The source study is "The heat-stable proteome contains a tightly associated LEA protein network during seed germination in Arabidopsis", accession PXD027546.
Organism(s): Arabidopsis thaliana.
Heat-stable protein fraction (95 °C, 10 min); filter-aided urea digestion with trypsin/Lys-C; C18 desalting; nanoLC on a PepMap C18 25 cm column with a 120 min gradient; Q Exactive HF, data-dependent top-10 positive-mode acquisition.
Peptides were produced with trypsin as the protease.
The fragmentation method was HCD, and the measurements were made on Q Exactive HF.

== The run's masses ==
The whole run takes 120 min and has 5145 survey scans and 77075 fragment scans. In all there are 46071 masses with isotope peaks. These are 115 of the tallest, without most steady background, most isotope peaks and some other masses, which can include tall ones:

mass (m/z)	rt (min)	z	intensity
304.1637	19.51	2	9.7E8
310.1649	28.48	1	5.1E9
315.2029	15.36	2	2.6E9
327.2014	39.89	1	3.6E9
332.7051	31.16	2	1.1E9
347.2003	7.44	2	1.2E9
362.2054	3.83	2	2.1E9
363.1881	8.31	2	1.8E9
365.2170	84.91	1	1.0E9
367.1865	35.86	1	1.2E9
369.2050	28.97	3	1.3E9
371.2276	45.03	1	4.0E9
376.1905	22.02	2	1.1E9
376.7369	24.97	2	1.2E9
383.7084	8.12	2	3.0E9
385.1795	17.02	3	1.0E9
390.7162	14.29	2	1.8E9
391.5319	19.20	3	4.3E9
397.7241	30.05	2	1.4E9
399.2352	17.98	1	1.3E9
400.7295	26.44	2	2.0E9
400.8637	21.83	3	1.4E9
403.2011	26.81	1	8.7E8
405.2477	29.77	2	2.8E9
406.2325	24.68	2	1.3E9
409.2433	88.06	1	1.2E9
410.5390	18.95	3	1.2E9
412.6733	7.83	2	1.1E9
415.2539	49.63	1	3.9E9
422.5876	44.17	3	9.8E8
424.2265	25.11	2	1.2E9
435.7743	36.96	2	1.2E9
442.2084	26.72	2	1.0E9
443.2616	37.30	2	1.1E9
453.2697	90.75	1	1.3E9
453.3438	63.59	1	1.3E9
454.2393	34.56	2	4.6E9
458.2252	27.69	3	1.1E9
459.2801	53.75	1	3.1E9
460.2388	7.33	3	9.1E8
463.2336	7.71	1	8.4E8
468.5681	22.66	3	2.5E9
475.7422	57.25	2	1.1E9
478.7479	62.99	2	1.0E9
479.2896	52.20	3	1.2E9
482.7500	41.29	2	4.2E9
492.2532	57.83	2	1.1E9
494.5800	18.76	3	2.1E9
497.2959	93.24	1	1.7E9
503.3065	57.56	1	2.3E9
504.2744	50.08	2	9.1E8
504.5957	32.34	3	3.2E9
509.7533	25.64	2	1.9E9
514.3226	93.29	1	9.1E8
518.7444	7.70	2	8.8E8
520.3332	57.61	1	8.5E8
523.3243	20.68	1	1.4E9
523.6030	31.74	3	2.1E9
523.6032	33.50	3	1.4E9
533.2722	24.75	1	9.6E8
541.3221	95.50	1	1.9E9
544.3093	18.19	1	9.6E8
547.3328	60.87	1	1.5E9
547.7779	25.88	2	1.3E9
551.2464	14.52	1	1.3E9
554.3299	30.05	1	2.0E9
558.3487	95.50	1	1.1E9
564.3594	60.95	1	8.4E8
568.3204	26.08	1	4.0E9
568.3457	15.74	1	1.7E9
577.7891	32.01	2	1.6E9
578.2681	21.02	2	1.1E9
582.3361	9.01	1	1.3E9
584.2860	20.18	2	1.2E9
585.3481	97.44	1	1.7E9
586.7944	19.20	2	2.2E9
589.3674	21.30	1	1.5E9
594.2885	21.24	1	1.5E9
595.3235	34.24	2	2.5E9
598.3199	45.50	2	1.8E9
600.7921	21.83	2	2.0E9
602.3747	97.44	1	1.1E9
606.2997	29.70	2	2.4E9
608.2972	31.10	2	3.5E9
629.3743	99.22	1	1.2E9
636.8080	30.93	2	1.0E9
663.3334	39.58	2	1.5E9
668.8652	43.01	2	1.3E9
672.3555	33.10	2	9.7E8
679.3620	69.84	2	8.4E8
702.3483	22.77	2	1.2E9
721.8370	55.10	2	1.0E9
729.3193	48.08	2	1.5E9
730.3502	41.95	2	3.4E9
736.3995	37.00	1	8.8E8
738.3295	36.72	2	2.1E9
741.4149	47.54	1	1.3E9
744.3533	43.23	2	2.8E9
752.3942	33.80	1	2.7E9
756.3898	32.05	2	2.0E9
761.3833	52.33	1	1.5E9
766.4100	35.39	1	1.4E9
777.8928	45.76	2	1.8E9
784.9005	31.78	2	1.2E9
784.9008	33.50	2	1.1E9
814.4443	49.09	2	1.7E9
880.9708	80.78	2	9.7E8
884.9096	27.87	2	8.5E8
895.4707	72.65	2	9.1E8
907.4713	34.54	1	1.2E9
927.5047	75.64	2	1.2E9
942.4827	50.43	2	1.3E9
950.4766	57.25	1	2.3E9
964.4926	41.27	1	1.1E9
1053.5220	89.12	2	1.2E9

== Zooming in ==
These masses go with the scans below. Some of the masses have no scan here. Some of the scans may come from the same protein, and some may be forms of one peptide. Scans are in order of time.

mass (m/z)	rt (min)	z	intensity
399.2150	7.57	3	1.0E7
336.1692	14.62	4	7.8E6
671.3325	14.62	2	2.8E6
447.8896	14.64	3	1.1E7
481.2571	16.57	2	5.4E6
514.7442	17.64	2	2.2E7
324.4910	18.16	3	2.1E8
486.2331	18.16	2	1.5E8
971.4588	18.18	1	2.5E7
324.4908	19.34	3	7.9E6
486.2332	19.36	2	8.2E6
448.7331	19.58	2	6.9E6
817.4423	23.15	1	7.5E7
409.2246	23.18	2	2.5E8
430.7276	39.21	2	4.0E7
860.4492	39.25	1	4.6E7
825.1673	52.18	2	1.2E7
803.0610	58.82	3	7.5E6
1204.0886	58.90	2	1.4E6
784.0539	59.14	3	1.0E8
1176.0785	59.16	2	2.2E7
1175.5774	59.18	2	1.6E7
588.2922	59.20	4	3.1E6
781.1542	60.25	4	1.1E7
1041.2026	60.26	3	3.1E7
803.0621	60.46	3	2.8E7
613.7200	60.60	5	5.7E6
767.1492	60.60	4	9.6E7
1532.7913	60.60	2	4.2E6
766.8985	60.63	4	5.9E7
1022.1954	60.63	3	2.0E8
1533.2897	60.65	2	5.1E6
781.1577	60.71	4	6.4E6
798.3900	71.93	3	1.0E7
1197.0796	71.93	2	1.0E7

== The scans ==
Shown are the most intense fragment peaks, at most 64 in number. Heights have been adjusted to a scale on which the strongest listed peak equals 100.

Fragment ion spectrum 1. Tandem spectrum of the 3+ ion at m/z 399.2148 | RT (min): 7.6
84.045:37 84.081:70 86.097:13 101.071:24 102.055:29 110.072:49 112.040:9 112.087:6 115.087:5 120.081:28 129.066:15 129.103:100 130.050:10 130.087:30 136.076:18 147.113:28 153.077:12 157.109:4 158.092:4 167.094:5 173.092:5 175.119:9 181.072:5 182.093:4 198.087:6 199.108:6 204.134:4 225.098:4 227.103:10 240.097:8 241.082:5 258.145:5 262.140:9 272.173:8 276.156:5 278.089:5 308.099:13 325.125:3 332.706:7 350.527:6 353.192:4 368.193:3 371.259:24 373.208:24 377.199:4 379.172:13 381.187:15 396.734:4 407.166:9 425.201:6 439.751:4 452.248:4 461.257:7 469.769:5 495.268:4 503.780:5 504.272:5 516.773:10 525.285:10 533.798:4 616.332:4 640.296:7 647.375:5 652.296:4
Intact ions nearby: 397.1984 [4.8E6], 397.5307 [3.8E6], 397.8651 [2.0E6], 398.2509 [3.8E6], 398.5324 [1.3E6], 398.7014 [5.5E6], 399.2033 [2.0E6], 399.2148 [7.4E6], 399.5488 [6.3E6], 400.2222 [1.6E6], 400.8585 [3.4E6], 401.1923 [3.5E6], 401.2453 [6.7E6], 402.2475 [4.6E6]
Best match: [+42.0106]-SQEQPRRPR (low)
Source protein: Late embryogenesis abundant protein 32 (ECP31, Q9LJ95), if the peptide is right
Fragment annotation: {"imm E-18": 84.045, "imm Q": 101.071, "a1": 102.055, "imm R-17": 112.087, "b1": 130.050, "y1-18": 157.109, "y1-17": 158.092, "y1": 175.119, "b2-18": 240.097, "b2-17": 241.082, "y2": 272.173, "y5-17^2": 332.706, "y6-17^2": 396.734, "y7-17^2": 461.257, "y7^2": 469.769, "y8-17^2": 525.285, "y8^2": 533.798}

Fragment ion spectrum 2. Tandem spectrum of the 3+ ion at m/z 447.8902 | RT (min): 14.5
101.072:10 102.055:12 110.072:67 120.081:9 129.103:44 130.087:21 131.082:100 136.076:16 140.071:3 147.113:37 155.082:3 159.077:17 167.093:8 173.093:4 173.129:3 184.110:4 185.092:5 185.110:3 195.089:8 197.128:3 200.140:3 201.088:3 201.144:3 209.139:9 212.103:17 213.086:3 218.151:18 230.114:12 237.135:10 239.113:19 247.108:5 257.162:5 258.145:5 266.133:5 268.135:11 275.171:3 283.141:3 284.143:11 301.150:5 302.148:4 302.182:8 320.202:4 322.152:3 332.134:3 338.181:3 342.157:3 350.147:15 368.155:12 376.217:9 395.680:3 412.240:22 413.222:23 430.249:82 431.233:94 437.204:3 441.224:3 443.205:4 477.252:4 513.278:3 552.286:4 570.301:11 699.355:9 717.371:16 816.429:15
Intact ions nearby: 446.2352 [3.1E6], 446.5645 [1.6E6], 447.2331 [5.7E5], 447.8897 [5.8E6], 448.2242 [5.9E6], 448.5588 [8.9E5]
Best match: SAETHVFGHTQK (very high)
Source protein: Late embryogenesis abundant protein 32 (ECP31, Q9LJ95)
Fragment annotation: {"imm Q": 101.072, "imm E": 102.055, "imm H": 110.072, "imm F": 120.081, "y1-18": 129.103, "y1-17": 130.087, "a2": 131.082, "y1": 147.113, "b2": 159.077, "y2-18": 257.162, "y2-17": 258.145, "y2": 275.171, "int THV": 338.181, "int FGH": 342.157, "int ETH-18": 350.147, "int ETH": 368.155, "y3": 376.217, "int HVFG": 441.224, "int FGHT": 443.205, "y8^2": 477.252, "y4": 513.278, "y5-18": 552.286, "y5": 570.301, "y6-18": 699.355, "y6": 717.371, "y7": 816.429}

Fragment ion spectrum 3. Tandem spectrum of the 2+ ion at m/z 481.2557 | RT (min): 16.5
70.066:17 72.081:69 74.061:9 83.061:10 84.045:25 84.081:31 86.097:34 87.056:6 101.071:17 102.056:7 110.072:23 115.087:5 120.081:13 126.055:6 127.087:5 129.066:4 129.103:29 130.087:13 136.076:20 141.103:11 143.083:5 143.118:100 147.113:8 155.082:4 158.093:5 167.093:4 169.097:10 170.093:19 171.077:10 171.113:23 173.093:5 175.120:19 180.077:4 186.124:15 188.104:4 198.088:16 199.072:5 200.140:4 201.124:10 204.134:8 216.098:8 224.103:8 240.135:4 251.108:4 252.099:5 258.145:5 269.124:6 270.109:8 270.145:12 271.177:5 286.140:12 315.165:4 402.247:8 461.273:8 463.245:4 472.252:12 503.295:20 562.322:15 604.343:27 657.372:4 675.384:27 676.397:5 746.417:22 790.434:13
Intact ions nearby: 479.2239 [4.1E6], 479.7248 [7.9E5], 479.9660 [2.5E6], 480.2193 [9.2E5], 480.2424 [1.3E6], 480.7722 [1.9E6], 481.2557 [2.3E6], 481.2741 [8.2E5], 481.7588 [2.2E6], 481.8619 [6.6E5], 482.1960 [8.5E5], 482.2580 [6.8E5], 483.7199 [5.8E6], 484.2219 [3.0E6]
Best match: QSAATTNIR (very high)
Source protein: Late embryogenesis abundant protein 32 (ECP31, Q9LJ95)
Fragment annotation: {"imm T": 74.061, "imm Q-17": 84.045, "imm L/I": 86.097, "imm N": 87.056, "a1": 101.071, "y1-17": 158.093, "y1": 175.120, "a2": 188.104, "b2-18": 198.088, "b2-17": 199.072, "b2": 216.098, "b3-18": 269.124, "b3-17": 270.109, "y2-17": 271.177, "y3": 402.247, "precursor-18^2": 472.252, "y4": 503.295, "y5": 604.343, "y6-18": 657.372, "y6": 675.384, "y7": 746.417}

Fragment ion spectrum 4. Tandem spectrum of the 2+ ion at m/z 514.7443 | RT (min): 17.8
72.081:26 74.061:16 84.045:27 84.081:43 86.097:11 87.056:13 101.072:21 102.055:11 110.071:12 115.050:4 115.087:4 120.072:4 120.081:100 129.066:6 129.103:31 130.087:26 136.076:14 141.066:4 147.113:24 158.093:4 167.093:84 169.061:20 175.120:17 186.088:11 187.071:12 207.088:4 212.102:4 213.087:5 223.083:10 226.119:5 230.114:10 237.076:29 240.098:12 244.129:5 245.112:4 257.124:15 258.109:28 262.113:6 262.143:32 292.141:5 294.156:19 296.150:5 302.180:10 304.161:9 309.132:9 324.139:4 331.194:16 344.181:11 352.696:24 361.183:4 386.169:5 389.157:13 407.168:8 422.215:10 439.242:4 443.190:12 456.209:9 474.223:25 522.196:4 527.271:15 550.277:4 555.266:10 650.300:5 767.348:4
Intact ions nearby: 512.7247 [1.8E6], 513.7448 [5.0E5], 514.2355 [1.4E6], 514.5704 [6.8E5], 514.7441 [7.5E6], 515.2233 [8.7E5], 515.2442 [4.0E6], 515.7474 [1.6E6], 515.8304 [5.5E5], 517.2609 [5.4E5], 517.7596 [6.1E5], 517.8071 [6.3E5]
Best match: GGFVH[+57.0215]PDDK (moderate)
Source protein: Late embryogenesis abundant protein 32 (ECP31, Q9LJ95), if the peptide is right
Fragment annotation: {"imm V": 72.081, "imm K-17": 84.081, "a2": 87.056, "imm H": 110.071, "b2": 115.050, "imm F": 120.081, "y1-18": 129.103, "y1-17": 130.087, "y1": 147.113, "y2-18": 244.129, "y2-17": 245.112, "y2": 262.143, "b4": 361.183, "int H[+57.0215]PD": 407.168, "y4-18": 456.209, "y4": 474.223, "int H[+57.0215]PDD": 522.196, "a5": 527.271, "b5": 555.266, "y5-18": 650.300, "b7": 767.348}

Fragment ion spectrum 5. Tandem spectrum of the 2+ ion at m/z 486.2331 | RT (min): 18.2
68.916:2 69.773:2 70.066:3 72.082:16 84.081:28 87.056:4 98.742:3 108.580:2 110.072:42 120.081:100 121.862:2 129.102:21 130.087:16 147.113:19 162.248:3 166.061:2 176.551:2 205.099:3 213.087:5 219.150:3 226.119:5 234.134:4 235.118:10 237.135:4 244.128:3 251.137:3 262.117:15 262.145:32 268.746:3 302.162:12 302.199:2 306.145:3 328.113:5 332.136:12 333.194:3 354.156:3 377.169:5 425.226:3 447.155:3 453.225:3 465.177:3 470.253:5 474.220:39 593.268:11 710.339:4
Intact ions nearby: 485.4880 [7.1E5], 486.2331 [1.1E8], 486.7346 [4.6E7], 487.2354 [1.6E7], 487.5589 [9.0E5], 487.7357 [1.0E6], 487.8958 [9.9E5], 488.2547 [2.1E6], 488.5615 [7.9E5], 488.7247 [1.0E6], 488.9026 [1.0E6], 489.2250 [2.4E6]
Best match: GGFVHPDDK (very high)
Source protein: Late embryogenesis abundant protein 32 (ECP31, Q9LJ95)
Fragment annotation: {"imm P": 70.066, "imm V": 72.082, "imm K-17": 84.081, "a2": 87.056, "imm H": 110.072, "imm F": 120.081, "y1-18": 129.102, "y1-17": 130.087, "y1": 147.113, "int GF": 205.099, "int PD": 213.087, "int HP": 235.118, "int VH": 237.135, "y2-18": 244.128, "b3": 262.117, "y2": 262.145, "y5^2": 306.145, "int PDD": 328.113, "y3": 377.169, "int HPDD": 465.177, "y4": 474.220, "y5-18": 593.268, "b7": 710.339}

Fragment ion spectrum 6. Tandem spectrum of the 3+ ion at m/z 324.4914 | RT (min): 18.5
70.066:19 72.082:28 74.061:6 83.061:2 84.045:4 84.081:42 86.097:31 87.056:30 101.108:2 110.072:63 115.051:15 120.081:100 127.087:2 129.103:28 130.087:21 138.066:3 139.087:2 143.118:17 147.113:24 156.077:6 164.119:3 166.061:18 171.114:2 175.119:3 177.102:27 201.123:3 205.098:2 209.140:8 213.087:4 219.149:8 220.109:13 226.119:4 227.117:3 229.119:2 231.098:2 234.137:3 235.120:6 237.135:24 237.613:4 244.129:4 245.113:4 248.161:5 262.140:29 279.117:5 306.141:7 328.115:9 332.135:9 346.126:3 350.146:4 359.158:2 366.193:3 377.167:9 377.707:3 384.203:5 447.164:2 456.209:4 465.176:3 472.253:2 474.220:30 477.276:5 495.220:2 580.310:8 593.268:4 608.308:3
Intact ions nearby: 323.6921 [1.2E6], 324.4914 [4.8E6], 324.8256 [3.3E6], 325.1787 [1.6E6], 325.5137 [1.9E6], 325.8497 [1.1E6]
Same neutral mass as scan 5, at another charge and at about the same time. The peaks in common include scan 5's y1, y2, y3, y4 and y5^2.
Best match: GGFVHPDDK (very high)
Source protein: Late embryogenesis abundant protein 32 (ECP31, Q9LJ95)
Fragment annotation: {"imm P": 70.066, "imm V": 72.082, "y1^2": 74.061, "imm K-17": 84.081, "a2": 87.056, "imm K": 101.108, "imm H": 110.072, "b2": 115.051, "imm F": 120.081, "y1-18": 129.103, "y1-17": 130.087, "y1": 147.113, "int GF-28": 177.102, "int GF": 205.098, "int VH-28": 209.140, "int PD": 213.087, "int HP": 235.120, "int VH": 237.135, "y4^2": 237.613, "y2-18": 244.129, "y2-17": 245.113, "y2": 262.140, "y5^2": 306.141, "int PDD": 328.115, "int HPD": 350.146, "y3-18": 359.158, "y3": 377.167, "int FVH": 384.203, "y4-18": 456.209, "int HPDD": 465.176, "y4": 474.220, "y5-18": 593.268}

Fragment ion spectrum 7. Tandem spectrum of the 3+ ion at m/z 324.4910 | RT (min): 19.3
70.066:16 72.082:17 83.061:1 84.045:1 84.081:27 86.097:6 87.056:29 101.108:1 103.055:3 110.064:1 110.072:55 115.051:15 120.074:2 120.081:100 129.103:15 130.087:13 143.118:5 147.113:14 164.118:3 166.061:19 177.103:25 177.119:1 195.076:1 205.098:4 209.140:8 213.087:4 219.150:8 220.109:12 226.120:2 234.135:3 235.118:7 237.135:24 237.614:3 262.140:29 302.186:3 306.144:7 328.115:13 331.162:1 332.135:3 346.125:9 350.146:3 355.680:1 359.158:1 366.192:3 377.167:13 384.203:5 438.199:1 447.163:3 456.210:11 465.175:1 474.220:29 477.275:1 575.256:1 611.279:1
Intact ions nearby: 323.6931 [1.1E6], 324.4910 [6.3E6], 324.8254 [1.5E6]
The same neutral mass as scan 5, in a different charge state. Recurring here: scan 5's y1, y2, y3, y4 and y5^2.
Best match: GGFVHPDDK (very high)
Source protein: Late embryogenesis abundant protein 32 (ECP31, Q9LJ95)
Fragment annotation: {"imm P": 70.066, "imm V": 72.082, "imm K-17": 84.081, "a2": 87.056, "imm K": 101.108, "imm H": 110.072, "b2": 115.051, "imm F": 120.081, "y1-18": 129.103, "y1-17": 130.087, "y1": 147.113, "int GF-28": 177.103, "int GF": 205.098, "int VH-28": 209.140, "int PD": 213.087, "int HP": 235.118, "int VH": 237.135, "y4^2": 237.614, "y2": 262.140, "y5^2": 306.144, "int PDD": 328.115, "int HPD": 350.146, "y6^2": 355.680, "y3-18": 359.158, "y3": 377.167, "int FVH": 384.203, "y4-18": 456.210, "int HPDD": 465.175, "y4": 474.220, "y5": 611.279}

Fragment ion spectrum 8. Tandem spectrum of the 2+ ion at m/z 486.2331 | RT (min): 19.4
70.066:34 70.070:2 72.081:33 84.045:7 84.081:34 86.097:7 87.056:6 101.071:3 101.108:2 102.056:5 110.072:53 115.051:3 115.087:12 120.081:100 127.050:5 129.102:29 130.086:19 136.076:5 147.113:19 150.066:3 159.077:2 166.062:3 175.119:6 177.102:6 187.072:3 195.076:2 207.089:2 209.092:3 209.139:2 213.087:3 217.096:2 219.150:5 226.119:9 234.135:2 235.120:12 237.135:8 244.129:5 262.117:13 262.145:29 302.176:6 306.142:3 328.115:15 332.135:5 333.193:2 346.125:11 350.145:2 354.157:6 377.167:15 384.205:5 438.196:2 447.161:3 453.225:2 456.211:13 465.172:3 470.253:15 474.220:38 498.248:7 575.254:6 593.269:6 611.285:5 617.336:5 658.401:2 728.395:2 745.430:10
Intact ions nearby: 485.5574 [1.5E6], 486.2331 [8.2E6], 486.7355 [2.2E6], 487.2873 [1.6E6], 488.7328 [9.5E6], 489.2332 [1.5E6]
Same precursor as scan 5. Shared peaks include that scan's b3, y1, y2, y3, y4 and y5^2.
Best match: GGFVHPDDK (very high)
Source protein: Late embryogenesis abundant protein 32 (ECP31, Q9LJ95)
Fragment annotation: {"imm P": 70.066, "imm V": 72.081, "imm K-17": 84.081, "a2": 87.056, "imm K": 101.108, "imm H": 110.072, "b2": 115.051, "imm F": 120.081, "y1-18": 129.102, "y1-17": 130.086, "y1": 147.113, "int VH-28": 209.139, "int PD": 213.087, "int HP": 235.120, "int VH": 237.135, "y2-18": 244.129, "b3": 262.117, "y2": 262.145, "y5^2": 306.142, "int PDD": 328.115, "int HPD": 350.145, "y3": 377.167, "int FVH": 384.205, "y4-18": 456.211, "int HPDD": 465.172, "a5": 470.253, "y4": 474.220, "b5": 498.248, "y5-18": 593.269, "y5": 611.285}

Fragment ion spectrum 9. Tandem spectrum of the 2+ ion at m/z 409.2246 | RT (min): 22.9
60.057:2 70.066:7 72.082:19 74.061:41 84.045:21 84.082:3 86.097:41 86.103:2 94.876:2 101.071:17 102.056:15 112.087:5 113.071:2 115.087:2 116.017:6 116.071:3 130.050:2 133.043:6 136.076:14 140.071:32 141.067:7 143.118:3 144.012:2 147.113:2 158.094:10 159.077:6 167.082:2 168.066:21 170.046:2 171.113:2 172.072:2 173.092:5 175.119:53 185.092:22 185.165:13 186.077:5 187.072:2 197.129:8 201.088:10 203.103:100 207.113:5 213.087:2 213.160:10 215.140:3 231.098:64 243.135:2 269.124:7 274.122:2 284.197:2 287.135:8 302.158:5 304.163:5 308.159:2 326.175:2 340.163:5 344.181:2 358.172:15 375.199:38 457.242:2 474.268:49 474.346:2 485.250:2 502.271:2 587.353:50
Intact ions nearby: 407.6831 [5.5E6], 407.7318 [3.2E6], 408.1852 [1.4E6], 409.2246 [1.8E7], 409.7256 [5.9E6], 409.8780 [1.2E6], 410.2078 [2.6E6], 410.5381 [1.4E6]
Best match: TELVAER (high)
Source protein: Late embryogenesis abundant protein 32 (ECP31, Q9LJ95)
Fragment annotation: {"imm V": 72.082, "a1": 74.061, "imm E-18": 84.045, "imm L/I": 86.097, "imm E": 102.056, "imm R-17": 112.087, "int VA-28": 143.118, "y1-17": 158.094, "int VA": 171.113, "int AE-28": 173.092, "y1": 175.119, "int LV-28": 185.165, "int AE": 201.088, "a2": 203.103, "b2-18": 213.087, "int LV": 213.160, "int EL-28": 215.140, "b2": 231.098, "int EL": 243.135, "int LVA": 284.197, "y2-17": 287.135, "y2": 304.163, "b3-18": 326.175, "b3": 344.181, "y3-17": 358.172, "y3": 375.199, "y4-17": 457.242, "y4": 474.268, "y5": 587.353}

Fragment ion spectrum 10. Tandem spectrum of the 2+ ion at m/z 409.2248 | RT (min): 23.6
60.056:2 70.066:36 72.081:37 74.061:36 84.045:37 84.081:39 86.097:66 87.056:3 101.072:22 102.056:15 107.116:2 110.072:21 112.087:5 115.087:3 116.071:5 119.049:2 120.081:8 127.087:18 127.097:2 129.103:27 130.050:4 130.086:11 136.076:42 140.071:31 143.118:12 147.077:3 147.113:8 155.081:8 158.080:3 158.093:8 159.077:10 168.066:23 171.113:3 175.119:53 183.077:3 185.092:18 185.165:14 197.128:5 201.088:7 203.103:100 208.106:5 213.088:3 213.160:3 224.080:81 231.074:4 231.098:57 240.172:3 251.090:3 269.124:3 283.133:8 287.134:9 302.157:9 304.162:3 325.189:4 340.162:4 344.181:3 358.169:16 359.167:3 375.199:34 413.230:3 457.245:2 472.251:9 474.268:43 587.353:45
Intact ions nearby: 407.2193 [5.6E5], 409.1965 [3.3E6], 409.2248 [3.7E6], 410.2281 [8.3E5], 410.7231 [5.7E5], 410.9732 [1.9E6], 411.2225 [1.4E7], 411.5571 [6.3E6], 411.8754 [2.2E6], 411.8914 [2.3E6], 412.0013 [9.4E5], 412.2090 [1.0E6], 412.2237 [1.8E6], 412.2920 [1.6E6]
The same precursor as scan 9. The peaks in common include that scan's b2, b3, y1, y2, y3, y4 and y5.
Best match: TELVAER (high)
Source protein: Late embryogenesis abundant protein 32 (ECP31, Q9LJ95)
Fragment annotation: {"imm V": 72.081, "a1": 74.061, "imm E-18": 84.045, "imm L/I": 86.097, "imm E": 102.056, "imm R-17": 112.087, "int VA-28": 143.118, "y1-17": 158.093, "int VA": 171.113, "y1": 175.119, "int AE-18": 183.077, "int LV-28": 185.165, "int AE": 201.088, "a2": 203.103, "b2-18": 213.088, "int LV": 213.160, "b2": 231.098, "y2-17": 287.134, "y2": 304.162, "b3": 344.181, "y3-17": 358.169, "y3": 375.199, "y4-17": 457.245, "y4": 474.268, "y5": 587.353}

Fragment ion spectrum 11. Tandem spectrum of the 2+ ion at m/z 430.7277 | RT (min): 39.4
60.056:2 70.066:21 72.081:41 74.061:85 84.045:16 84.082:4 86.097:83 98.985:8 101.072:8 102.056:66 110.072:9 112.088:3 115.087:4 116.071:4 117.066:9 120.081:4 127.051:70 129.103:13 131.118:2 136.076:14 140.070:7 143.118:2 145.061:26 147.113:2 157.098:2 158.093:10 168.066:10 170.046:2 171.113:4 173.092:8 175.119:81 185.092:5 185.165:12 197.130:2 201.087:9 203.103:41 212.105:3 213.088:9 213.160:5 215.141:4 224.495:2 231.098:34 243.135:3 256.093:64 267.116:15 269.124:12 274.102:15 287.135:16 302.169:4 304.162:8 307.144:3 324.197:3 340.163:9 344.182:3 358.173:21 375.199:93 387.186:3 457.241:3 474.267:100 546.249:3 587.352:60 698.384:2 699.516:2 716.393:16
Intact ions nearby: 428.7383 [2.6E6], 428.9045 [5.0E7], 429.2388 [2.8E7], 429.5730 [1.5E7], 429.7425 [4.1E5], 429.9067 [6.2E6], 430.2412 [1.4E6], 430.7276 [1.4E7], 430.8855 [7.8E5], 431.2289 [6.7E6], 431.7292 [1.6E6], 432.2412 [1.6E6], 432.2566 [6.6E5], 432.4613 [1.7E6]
Compared with scan 10, the neutral mass is about 43.01 Da heavier. The peaks in common include scan 10's y1, y2, y3, y4 and y5. Moved by the same mass: that scan's b2 to 274.102, b3 to 387.186.
Best match: [+43.0058]-TELVAER (high)
Source protein: Late embryogenesis abundant protein 32 (ECP31, Q9LJ95)
Fragment annotation: {"imm V": 72.081, "imm T": 74.061, "imm E-18": 84.045, "imm L/I": 86.097, "imm E": 102.056, "imm R-17": 112.088, "a1": 117.066, "int VA-28": 143.118, "b1": 145.061, "y1-17": 158.093, "int VA": 171.113, "int AE-28": 173.092, "y1": 175.119, "int LV-28": 185.165, "int AE": 201.087, "int LV": 213.160, "int EL-28": 215.141, "int EL": 243.135, "b2-18": 256.093, "b2": 274.102, "y2-17": 287.135, "y2": 304.162, "y3-17": 358.173, "y3": 375.199, "b3": 387.186, "y4-17": 457.241, "y4": 474.267, "y5": 587.352, "y6-18": 698.384, "y6": 716.393}

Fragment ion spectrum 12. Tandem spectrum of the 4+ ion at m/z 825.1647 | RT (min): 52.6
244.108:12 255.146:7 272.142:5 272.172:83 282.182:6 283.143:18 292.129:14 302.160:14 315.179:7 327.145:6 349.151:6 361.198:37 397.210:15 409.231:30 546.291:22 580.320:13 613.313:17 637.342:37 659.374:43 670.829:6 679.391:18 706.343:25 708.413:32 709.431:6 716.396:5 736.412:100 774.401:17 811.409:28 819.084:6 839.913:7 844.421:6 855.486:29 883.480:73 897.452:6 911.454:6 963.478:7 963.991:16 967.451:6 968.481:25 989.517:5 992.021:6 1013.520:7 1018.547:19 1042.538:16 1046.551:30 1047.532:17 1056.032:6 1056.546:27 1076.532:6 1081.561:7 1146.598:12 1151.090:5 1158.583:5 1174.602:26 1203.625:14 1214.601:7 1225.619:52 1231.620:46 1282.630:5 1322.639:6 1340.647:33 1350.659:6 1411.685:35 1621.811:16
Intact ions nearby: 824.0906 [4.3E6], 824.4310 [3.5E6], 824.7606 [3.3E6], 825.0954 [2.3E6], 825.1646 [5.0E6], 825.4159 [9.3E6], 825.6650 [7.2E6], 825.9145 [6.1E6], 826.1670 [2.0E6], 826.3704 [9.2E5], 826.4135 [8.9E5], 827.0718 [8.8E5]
Best match: GGPAAVMQSAATTN[+0.9840]IRGGFVHPDDKTELVAER at M+1 (very low); or GGPAAVMQ[+0.9840]SAATTNIRGGFVHPDDKTELVAER at M+1 (very low)
Source protein: Late embryogenesis abundant protein 32 (ECP31, Q9LJ95), if the peptide is right
Fragment annotation (first sequence): {"a4": 255.146, "b4": 283.143, "y7^2": 409.231, "y6": 716.396, "y17^2": 963.478, "y9-18": 1042.538, "y10-17": 1158.583, "b25-18^2": 1231.620, "b26-17^2": 1282.630}

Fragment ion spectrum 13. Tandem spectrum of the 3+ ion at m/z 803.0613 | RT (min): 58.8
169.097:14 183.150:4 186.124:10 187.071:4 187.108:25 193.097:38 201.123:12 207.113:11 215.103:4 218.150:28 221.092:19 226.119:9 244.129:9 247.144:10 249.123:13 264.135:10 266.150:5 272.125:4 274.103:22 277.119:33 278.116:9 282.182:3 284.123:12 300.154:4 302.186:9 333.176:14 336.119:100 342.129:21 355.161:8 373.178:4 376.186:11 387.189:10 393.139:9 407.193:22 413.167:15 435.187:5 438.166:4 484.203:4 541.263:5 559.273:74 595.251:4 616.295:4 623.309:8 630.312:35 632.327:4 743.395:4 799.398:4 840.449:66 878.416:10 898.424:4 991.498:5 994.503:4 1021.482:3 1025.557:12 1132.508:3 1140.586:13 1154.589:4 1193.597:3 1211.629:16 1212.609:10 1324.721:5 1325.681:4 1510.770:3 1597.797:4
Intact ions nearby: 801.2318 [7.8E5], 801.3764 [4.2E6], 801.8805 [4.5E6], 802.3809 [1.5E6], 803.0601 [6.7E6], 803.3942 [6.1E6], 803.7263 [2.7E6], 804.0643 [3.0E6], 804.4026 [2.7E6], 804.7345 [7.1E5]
Best match: YGDVFEVSGELADK[+57.0215]PIAPEDAK (high)
Source protein: Late embryogenesis abundant protein 32 (ECP31, Q9LJ95)
Fragment annotation: {"int AP": 169.097, "int GE": 187.071, "int VS": 187.108, "a2": 193.097, "y2-17": 201.123, "int DV": 215.103, "y2": 218.150, "b2": 221.092, "int VSG-18": 226.119, "int VSG": 244.129, "int VF": 247.144, "int FE-28": 249.123, "int GDV": 272.125, "int SGE": 274.103, "int FE": 277.119, "int PIA": 282.182, "int GEL": 300.154, "y3": 333.176, "b3": 336.119, "int PED": 342.129, "int VFE": 376.186, "int SGEL": 387.189, "a4": 407.193, "int APED": 413.167, "b4": 435.187, "y5-18": 541.263, "y5": 559.273, "y6": 630.312, "y7": 743.395, "y15^2": 799.398, "y8": 840.449, "y9": 1025.557, "y10": 1140.586, "y11": 1211.629, "y12": 1324.721, "y14": 1510.770, "y15": 1597.797}

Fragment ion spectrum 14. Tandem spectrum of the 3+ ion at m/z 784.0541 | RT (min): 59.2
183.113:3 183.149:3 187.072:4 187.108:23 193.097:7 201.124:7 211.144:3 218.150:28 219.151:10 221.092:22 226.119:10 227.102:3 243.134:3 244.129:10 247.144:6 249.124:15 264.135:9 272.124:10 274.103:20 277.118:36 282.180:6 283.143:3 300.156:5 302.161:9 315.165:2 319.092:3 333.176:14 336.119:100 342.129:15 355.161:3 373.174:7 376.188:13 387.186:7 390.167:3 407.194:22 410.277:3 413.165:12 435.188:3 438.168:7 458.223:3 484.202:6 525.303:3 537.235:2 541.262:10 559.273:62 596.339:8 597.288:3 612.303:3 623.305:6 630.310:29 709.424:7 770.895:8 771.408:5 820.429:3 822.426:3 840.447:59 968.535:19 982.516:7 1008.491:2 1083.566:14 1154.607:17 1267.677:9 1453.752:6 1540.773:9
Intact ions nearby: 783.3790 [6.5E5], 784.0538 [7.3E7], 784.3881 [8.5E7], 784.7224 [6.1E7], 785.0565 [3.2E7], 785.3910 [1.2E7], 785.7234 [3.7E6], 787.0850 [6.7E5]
Relative to scan 13, this peptide measures about 57.02 Da lighter. The peaks in common include scan 13's b2, b3, b4, y2, y3, y5, y6 and y8. Shifted by that mass: scan 13's y9 to 968.535, y10 to 1083.566, y11 to 1154.607, y12 to 1267.677, y14 to 1453.752.
Best match: YGDVFEVSGELADKPIAPEDAK (very high)
Source protein: Late embryogenesis abundant protein 32 (ECP31, Q9LJ95)
Fragment annotation: {"int PI-28": 183.149, "int GE": 187.072, "int VS": 187.108, "a2": 193.097, "y2-17": 201.124, "int PI": 211.144, "y2": 218.150, "int VF-28": 219.151, "b2": 221.092, "int PE": 227.102, "int EL": 243.134, "int DK": 244.129, "int VF": 247.144, "int FE-28": 249.124, "int GDV": 272.124, "int SGE": 274.103, "int FE": 277.118, "int PIA": 282.180, "int GEL": 300.156, "y3-18": 315.165, "y3": 333.176, "b3": 336.119, "int PED": 342.129, "int EVSG": 373.174, "int VFE": 376.188, "int SGEL": 387.186, "a4": 407.194, "int KPIA": 410.277, "int APED": 413.165, "b4": 435.188, "y5-18": 541.262, "y5": 559.273, "y6-18": 612.303, "int PIAPED": 623.305, "y6": 630.310, "y15^2": 770.895, "y16^2": 820.429, "y8": 840.447, "y9": 968.535, "y10": 1083.566, "y11": 1154.607, "y12": 1267.677, "y14": 1453.752, "y15": 1540.773}

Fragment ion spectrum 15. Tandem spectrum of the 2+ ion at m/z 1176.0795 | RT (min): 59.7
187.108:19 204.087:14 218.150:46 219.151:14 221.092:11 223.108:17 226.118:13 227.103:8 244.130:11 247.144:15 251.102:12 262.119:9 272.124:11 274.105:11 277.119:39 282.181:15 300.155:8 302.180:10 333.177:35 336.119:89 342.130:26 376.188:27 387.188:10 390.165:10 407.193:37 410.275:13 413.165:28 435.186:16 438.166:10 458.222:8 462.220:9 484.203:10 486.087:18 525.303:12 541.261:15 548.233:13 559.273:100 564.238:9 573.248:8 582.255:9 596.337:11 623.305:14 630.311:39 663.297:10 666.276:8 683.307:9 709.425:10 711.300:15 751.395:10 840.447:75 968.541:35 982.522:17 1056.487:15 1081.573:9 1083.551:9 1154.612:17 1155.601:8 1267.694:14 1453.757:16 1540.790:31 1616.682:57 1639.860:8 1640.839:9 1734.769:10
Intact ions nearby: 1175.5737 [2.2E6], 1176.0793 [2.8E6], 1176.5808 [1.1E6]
Best match: YGDVFEVSGELADKPIAPEDAK at M+1 (very high)
Source protein: Late embryogenesis abundant protein 32 (ECP31, Q9LJ95)
Fragment annotation: {"int VS": 187.108, "y2": 218.150, "int VF-28": 219.151, "b2": 221.092, "int PE": 227.103, "int DK": 244.130, "int VF": 247.144, "int GDV": 272.124, "int SGE": 274.105, "int FE": 277.119, "int PIA": 282.181, "int GEL": 300.155, "y3": 333.177, "b3": 336.119, "int PED": 342.130, "int VFE": 376.188, "int SGEL": 387.188, "a4": 407.193, "int KPIA": 410.275, "int APED": 413.165, "b4": 435.186, "y4": 462.220, "y5-18": 541.261, "y5": 559.273, "b5": 582.255, "int PIAPED": 623.305, "y6": 630.311, "a6": 683.307, "b6": 711.300, "y8": 840.447, "y9": 968.541, "y11": 1154.612, "y12": 1267.694, "y14": 1453.757, "y15": 1540.790, "y16": 1639.860}

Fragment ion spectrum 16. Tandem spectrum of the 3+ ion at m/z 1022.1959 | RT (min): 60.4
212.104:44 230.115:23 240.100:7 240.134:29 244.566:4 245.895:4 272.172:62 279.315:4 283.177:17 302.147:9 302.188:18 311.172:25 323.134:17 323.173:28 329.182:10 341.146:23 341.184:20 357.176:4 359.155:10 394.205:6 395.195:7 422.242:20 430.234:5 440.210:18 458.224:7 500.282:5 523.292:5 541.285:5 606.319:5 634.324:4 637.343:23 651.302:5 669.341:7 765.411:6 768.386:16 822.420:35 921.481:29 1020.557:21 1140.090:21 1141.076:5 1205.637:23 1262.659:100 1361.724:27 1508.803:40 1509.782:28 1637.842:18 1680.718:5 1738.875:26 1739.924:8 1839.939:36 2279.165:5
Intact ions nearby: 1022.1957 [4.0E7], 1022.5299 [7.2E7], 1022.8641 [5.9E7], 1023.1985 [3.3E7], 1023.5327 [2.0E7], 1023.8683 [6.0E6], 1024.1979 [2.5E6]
Best match: GATVEQTVPAATVTTEFVGGQVVGQHVEPR (very high)
Source protein: Late embryogenesis abundant protein 32 (ECP31, Q9LJ95)
Fragment annotation: {"b3-18": 212.104, "b3": 230.115, "int PAA": 240.134, "y2": 272.172, "b4-18": 311.172, "b4": 329.182, "int EQT-18": 341.146, "int PAAT": 341.184, "int VEQ": 357.176, "int EQT": 359.155, "b5-18": 440.210, "b5": 458.224, "y4": 500.282, "y5": 637.343, "y6": 765.411, "b8-18": 768.386, "y7": 822.420, "y8": 921.481, "y9": 1020.557, "y22^2": 1140.090, "y11": 1205.637, "y12": 1262.659, "y13": 1361.724, "y14": 1508.803, "y15": 1637.842, "y16": 1738.875, "y17": 1839.939, "y22": 2279.165}

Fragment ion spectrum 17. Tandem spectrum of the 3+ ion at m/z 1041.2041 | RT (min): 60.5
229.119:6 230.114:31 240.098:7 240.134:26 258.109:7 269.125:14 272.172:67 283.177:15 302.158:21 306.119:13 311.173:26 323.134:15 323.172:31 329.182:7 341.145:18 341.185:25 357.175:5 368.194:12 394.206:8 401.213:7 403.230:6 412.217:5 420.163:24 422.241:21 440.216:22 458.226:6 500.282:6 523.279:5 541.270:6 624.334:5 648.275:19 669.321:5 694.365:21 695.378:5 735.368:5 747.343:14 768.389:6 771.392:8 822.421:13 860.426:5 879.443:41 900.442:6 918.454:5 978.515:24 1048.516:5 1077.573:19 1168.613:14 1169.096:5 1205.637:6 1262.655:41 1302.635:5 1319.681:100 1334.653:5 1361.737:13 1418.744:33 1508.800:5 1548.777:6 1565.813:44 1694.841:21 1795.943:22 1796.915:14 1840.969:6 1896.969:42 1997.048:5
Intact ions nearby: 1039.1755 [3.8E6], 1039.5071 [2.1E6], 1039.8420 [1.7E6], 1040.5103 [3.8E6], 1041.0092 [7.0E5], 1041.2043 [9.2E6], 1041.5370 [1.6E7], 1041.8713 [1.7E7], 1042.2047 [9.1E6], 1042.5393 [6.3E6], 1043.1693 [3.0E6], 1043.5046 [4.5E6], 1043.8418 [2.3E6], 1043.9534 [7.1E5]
Compared with scan 16, the neutral mass is about 57.02 Da heavier. Shared peaks include that scan's b3, b4, b5, y2 and y4. Shifted by that mass: scan 16's y5 to 694.365, y6 to 822.421, y7 to 879.443, y8 to 978.515, y9 to 1077.573.
Best match: GATVEQTVPAATVTTEFVGGQVVGQH[+57.0215]VEPR (high)
Source protein: Late embryogenesis abundant protein 32 (ECP31, Q9LJ95)
Fragment annotation: {"int VE": 229.119, "b3": 230.114, "int EQ-18": 240.098, "int PAA": 240.134, "int EQ": 258.109, "y2": 272.172, "b4-18": 311.173, "b4": 329.182, "int VEQ": 357.175, "y3": 401.213, "b5-18": 440.216, "b5": 458.226, "y4": 500.282, "b7-18": 669.321, "y5": 694.365, "b8-18": 768.389, "y6": 822.421, "y7": 879.443, "y8": 978.515, "y9": 1077.573, "y22^2": 1168.613, "y10": 1205.637, "y11": 1262.655, "y12-17": 1302.635, "y12": 1319.681, "y13": 1418.744, "y14-17": 1548.777, "y14": 1565.813, "y15": 1694.841, "y17": 1896.969}

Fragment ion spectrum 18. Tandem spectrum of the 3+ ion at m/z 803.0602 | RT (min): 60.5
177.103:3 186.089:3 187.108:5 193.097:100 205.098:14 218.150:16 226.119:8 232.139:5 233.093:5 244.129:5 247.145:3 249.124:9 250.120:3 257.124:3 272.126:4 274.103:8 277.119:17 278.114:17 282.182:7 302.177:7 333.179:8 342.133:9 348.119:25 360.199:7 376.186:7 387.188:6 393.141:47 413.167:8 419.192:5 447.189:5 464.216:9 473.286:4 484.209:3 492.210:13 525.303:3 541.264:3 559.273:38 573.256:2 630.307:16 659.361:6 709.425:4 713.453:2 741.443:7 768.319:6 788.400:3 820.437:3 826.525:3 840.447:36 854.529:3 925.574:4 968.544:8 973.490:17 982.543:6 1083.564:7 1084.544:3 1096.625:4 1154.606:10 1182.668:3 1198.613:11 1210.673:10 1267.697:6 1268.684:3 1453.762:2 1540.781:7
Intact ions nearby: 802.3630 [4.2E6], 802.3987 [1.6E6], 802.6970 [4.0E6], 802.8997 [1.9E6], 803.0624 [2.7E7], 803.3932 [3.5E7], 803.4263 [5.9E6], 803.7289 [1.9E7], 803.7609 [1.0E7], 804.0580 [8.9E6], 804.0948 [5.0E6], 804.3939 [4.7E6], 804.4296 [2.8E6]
Same precursor as scan 13, but 2 min later. A modification may sit on another residue here, which would move the fragments between the two sites. Recurring here: that scan's y2, y3, y5, y6 and y8.
Best match: [+57.0215]-YGDVFEVSGELADKPIAPEDAK (moderate)
Source protein: Late embryogenesis abundant protein 32 (ECP31, Q9LJ95), if the peptide is right
Fragment annotation: {"int VS": 187.108, "a1": 193.097, "y2": 218.150, "int DK": 244.129, "int VF": 247.145, "int FE-28": 249.124, "a2": 250.120, "int GDV": 272.126, "int SGE": 274.103, "int FE": 277.119, "b2": 278.114, "int PIA": 282.182, "y3": 333.179, "int PED": 342.133, "int VFE": 376.186, "int SGEL": 387.188, "b3": 393.141, "int APED": 413.167, "int GDVF": 419.192, "a4": 464.216, "b4": 492.210, "y5-18": 541.264, "y5": 559.273, "y6": 630.307, "b6": 768.319, "y16^2": 820.437, "y8": 840.447, "y9": 968.544, "b18^2": 973.490, "y10": 1083.564, "y11": 1154.606, "y12": 1267.697, "y14": 1453.762, "y15": 1540.781}

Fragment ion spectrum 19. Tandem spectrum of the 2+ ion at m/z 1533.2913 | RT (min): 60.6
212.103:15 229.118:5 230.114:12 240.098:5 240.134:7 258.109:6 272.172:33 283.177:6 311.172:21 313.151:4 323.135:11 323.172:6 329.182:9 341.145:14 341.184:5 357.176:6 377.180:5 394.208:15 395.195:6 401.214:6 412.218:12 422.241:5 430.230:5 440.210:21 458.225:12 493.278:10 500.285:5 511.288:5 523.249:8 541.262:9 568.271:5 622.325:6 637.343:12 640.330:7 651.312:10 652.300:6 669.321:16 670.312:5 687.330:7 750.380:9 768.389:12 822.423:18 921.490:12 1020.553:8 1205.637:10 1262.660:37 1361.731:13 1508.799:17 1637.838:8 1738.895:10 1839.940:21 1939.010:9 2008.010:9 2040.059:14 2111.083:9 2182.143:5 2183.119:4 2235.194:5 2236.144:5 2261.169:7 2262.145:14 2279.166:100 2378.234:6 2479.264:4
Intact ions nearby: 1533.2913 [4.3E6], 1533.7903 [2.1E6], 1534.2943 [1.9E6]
Best match: GATVEQTVPAATVTTEFVGGQVVGQHVEPR at M+1 (very high)
Source protein: Late embryogenesis abundant protein 32 (ECP31, Q9LJ95)
Fragment annotation: {"b3-18": 212.103, "int VE": 229.118, "b3": 230.114, "int EQ-18": 240.098, "int PAA": 240.134, "int EQ": 258.109, "y2": 272.172, "b4-18": 311.172, "b4": 329.182, "int PAAT": 341.184, "int VEQ": 357.176, "y3": 401.214, "a5": 430.230, "b5-18": 440.210, "b5": 458.225, "y4": 500.285, "b6-18": 568.271, "y5": 637.343, "b7-18": 669.321, "b7-17": 670.312, "b7": 687.330, "b8-18": 768.389, "y7": 822.423, "y8": 921.490, "y9": 1020.553, "y11": 1205.637, "y12": 1262.660, "y13": 1361.731, "y14": 1508.799, "y15": 1637.838, "y16": 1738.895, "y17": 1839.940, "y18": 1939.010, "y19": 2040.059, "y20": 2111.083, "y21": 2182.143, "y22-18": 2261.169, "y22-17": 2262.145, "y22": 2279.166, "y23": 2378.234}

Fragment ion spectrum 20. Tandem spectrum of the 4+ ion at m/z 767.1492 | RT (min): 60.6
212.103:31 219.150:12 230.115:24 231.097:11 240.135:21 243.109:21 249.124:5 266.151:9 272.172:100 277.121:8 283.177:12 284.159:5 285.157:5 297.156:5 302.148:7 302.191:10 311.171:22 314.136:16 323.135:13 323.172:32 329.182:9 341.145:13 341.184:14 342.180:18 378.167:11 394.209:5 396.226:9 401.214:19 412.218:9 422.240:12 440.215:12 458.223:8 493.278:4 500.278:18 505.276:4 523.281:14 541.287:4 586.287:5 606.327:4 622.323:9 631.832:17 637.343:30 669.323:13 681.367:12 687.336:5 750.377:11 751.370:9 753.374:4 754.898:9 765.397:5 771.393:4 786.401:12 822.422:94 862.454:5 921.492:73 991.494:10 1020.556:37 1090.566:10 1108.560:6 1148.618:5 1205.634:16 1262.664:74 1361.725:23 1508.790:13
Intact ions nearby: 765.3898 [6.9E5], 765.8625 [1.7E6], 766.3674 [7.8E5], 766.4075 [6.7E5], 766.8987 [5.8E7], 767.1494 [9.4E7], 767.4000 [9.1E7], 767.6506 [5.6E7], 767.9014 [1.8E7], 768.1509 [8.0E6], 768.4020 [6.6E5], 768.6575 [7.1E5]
Best match: GATVEQTVPAATVTTEFVGGQVVGQHVEPR at M+1 (very high)
Source protein: Late embryogenesis abundant protein 32 (ECP31, Q9LJ95)
Fragment annotation: {"b3-18": 212.103, "b3": 230.115, "int TE": 231.097, "int PAA": 240.135, "int GGQ": 243.109, "int EF-28": 249.124, "y2": 272.172, "int EF": 277.121, "int GQV": 285.157, "b4-18": 311.171, "b4": 329.182, "int PAAT": 341.184, "int VGGQ": 342.180, "int TEF": 378.167, "y3": 401.214, "b5-18": 440.215, "b5": 458.223, "y4": 500.278, "b6": 586.287, "y12^2": 631.832, "y5": 637.343, "b7-18": 669.323, "y13^2": 681.367, "b7": 687.336, "y14^2": 754.898, "y6": 765.397, "b8": 786.401, "y7": 822.422, "y8": 921.492, "y9": 1020.556, "b12-18": 1108.560, "y10": 1148.618, "y11": 1205.634, "y12": 1262.664, "y13": 1361.725, "y14": 1508.790}

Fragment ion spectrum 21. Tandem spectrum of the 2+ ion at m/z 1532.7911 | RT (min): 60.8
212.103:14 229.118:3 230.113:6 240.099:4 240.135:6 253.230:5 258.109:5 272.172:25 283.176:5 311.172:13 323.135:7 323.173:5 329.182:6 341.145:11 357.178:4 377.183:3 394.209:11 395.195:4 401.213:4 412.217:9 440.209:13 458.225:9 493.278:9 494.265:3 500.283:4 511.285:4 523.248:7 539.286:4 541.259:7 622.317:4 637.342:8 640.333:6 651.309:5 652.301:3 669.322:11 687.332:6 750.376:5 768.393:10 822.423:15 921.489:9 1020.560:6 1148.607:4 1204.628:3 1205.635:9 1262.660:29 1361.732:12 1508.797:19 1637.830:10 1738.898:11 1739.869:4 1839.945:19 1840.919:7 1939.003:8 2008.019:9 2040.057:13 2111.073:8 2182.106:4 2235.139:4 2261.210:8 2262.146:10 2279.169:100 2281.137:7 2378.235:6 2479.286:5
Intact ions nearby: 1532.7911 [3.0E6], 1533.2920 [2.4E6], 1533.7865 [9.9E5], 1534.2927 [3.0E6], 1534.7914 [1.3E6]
The same neutral mass as scan 16, in a different charge state and at about the same time. The peaks in common include that scan's y11, y12, y13, y14, y15, y16, y17 and y22.
Best match: GATVEQTVPAATVTTEFVGGQVVGQHVEPR (very high)
Source protein: Late embryogenesis abundant protein 32 (ECP31, Q9LJ95)
Fragment annotation: {"b3-18": 212.103, "int VE": 229.118, "b3": 230.113, "int EQ-18": 240.099, "int PAA": 240.135, "int EQ": 258.109, "y2": 272.172, "b4-18": 311.172, "b4": 329.182, "int VEQ": 357.178, "y3": 401.213, "b5-18": 440.209, "b5": 458.225, "y4": 500.283, "y5": 637.342, "b7-18": 669.322, "b7": 687.332, "b8-18": 768.393, "y7": 822.423, "y8": 921.489, "y9": 1020.560, "y10": 1148.607, "y11": 1205.635, "y12": 1262.660, "y13": 1361.732, "y14": 1508.797, "y15": 1637.830, "y16": 1738.898, "y17": 1839.945, "y18": 1939.003, "y19": 2040.057, "y20": 2111.073, "y21": 2182.106, "y22-17": 2262.146, "y22": 2279.169, "y23": 2378.235, "y24": 2479.286}

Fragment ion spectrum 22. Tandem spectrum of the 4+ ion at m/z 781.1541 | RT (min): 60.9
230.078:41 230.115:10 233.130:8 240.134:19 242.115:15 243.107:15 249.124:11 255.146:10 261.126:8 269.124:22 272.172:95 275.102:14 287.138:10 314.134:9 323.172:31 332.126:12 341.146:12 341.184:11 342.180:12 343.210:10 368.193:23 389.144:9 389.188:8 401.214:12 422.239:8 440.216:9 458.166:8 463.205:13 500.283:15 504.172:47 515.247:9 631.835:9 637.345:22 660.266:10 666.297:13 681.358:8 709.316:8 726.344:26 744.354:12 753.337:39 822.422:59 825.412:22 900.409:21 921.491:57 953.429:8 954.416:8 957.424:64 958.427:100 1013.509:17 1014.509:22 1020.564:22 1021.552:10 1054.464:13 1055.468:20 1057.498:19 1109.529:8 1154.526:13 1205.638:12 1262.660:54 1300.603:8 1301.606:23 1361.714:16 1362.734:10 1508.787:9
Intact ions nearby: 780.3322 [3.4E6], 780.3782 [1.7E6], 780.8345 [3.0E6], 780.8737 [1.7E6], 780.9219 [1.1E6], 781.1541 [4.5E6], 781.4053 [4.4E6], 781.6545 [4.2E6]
Best match: [+57.0215]-GATVEQTVPAATVTTEFVGGQVVGQHVEPR (very low)
Source protein: Late embryogenesis abundant protein 32 (ECP31, Q9LJ95), if the peptide is right
Fragment annotation: {"int QT": 230.115, "int PAA": 240.134, "int GGQ": 243.107, "y2-17": 255.146, "b3-18": 269.124, "y2": 272.172, "b3": 287.138, "int PAAT": 341.184, "int VGGQ": 342.180, "b4-18": 368.193, "y3": 401.214, "y4": 500.283, "b5": 515.247, "y12^2": 631.835, "y5": 637.345, "b7-18": 726.344, "b7": 744.354, "y7": 822.422, "b8-18": 825.412, "y8": 921.491, "y9": 1020.564, "y11": 1205.638, "y12": 1262.660, "y14": 1508.787}

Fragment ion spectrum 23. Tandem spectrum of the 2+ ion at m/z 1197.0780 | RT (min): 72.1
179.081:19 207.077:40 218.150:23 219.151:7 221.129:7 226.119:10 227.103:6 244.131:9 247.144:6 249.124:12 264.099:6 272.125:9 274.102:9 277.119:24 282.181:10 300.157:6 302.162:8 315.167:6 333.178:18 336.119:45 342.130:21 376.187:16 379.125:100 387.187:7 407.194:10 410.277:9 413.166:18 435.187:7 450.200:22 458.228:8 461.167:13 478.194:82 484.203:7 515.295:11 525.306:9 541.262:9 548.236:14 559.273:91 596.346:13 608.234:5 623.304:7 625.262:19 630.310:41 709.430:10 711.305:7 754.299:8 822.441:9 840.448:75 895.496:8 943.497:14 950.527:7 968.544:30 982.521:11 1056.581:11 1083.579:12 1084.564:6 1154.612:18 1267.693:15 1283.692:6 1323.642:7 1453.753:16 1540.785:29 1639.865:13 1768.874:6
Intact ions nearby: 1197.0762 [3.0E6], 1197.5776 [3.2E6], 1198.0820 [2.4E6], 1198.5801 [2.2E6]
Relative to scan 14, this peptide measures about 43.00 Da heavier. Recurring here: that scan's y6, y8, y9, y10, y11, y12, y14 and y15. Shifted by that mass: scan 14's b2 to 264.099, b3 to 379.125, b4 to 478.194.
Best match: [+43.0058]-YGDVFEVSGELADKPIAPEDAK (high)
Source protein: Late embryogenesis abundant protein 32 (ECP31, Q9LJ95)
Fragment annotation: {"a1": 179.081, "b1": 207.077, "y2": 218.150, "int VF-28": 219.151, "int PE": 227.103, "int DK": 244.131, "int VF": 247.144, "int FE-28": 249.124, "b2": 264.099, "int GDV": 272.125, "int SGE": 274.102, "int FE": 277.119, "int PIA": 282.181, "int GEL": 300.157, "y3-18": 315.167, "y3": 333.178, "int PED": 342.130, "int VFE": 376.187, "b3": 379.125, "int SGEL": 387.187, "int KPIA": 410.277, "int APED": 413.166, "a4": 450.200, "b4": 478.194, "y5-18": 541.262, "y5": 559.273, "int PIAPED": 623.304, "b5": 625.262, "y6": 630.310, "b6": 754.299, "y8-18": 822.441, "y8": 840.448, "y9-18": 950.527, "y9": 968.544, "y10": 1083.579, "y11": 1154.612, "y12": 1267.693, "y14": 1453.753, "y15": 1540.785, "y16": 1639.865}

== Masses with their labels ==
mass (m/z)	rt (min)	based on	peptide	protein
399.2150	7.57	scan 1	[+42.0106]-SQEQPRRPR (uncertain)	ECP31, if the peptide is right
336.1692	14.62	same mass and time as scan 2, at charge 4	SAETHVFGHTQK	ECP31
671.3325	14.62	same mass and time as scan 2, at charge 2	SAETHVFGHTQK	ECP31
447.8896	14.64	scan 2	SAETHVFGHTQK	ECP31
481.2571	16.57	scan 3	QSAATTNIR	ECP31
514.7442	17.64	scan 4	GGFVH[+57.0215]PDDK (uncertain)	ECP31, if the peptide is right
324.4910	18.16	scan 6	GGFVHPDDK	ECP31
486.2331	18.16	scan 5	GGFVHPDDK	ECP31
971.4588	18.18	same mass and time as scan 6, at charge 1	GGFVHPDDK	ECP31
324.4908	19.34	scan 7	GGFVHPDDK	ECP31
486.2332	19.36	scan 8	GGFVHPDDK	ECP31
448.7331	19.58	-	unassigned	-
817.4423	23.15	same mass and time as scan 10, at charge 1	TELVAER	ECP31
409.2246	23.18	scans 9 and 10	TELVAER	ECP31
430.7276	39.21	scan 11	[+43.0058]-TELVAER	ECP31
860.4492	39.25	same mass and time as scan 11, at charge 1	[+43.0058]-TELVAER	ECP31
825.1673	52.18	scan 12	GGPAAVMQSAATTN[+0.9840]IRGGFVHPDDKTELVAER at M+1 (only a guess)	ECP31, if the peptide is right
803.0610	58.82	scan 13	YGDVFEVSGELADK[+57.0215]PIAPEDAK	ECP31
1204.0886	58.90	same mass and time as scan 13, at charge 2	YGDVFEVSGELADK[+57.0215]PIAPEDAK	ECP31
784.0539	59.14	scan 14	YGDVFEVSGELADKPIAPEDAK	ECP31
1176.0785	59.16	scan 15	YGDVFEVSGELADKPIAPEDAK at M+1	ECP31
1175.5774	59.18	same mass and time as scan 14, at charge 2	YGDVFEVSGELADKPIAPEDAK	ECP31
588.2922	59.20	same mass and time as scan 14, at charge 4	YGDVFEVSGELADKPIAPEDAK	ECP31
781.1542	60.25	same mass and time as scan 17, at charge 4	GATVEQTVPAATVTTEFVGGQVVGQH[+57.0215]VEPR	ECP31
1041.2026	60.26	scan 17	GATVEQTVPAATVTTEFVGGQVVGQH[+57.0215]VEPR	ECP31
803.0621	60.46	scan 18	[+57.0215]-YGDVFEVSGELADKPIAPEDAK (uncertain)	ECP31, if the peptide is right
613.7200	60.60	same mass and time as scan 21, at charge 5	GATVEQTVPAATVTTEFVGGQVVGQHVEPR	ECP31
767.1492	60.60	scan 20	GATVEQTVPAATVTTEFVGGQVVGQHVEPR at M+1	ECP31
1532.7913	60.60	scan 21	GATVEQTVPAATVTTEFVGGQVVGQHVEPR	ECP31
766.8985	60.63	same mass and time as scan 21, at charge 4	GATVEQTVPAATVTTEFVGGQVVGQHVEPR	ECP31
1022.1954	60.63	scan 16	GATVEQTVPAATVTTEFVGGQVVGQHVEPR	ECP31
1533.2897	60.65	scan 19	GATVEQTVPAATVTTEFVGGQVVGQHVEPR at M+1	ECP31
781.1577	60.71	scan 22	[+57.0215]-GATVEQTVPAATVTTEFVGGQVVGQHVEPR (only a guess)	ECP31, if the peptide is right
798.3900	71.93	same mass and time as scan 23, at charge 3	[+43.0058]-YGDVFEVSGELADKPIAPEDAK	ECP31
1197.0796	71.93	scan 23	[+43.0058]-YGDVFEVSGELADKPIAPEDAK	ECP31

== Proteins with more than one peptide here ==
- Scans 2, 3, 5, 6, 7, 8, 9, 10, 11, 13, 14, 15, 16, 17, 19, 20, 21 and 23: 6 peptides of Late embryogenesis abundant protein 32 (ECP31, Q9LJ95). These scans cover residues 15-36, 40-51 and 59-113 of its 256 residues. Scans 1, 4, 12, 18 and 22 may belong here too.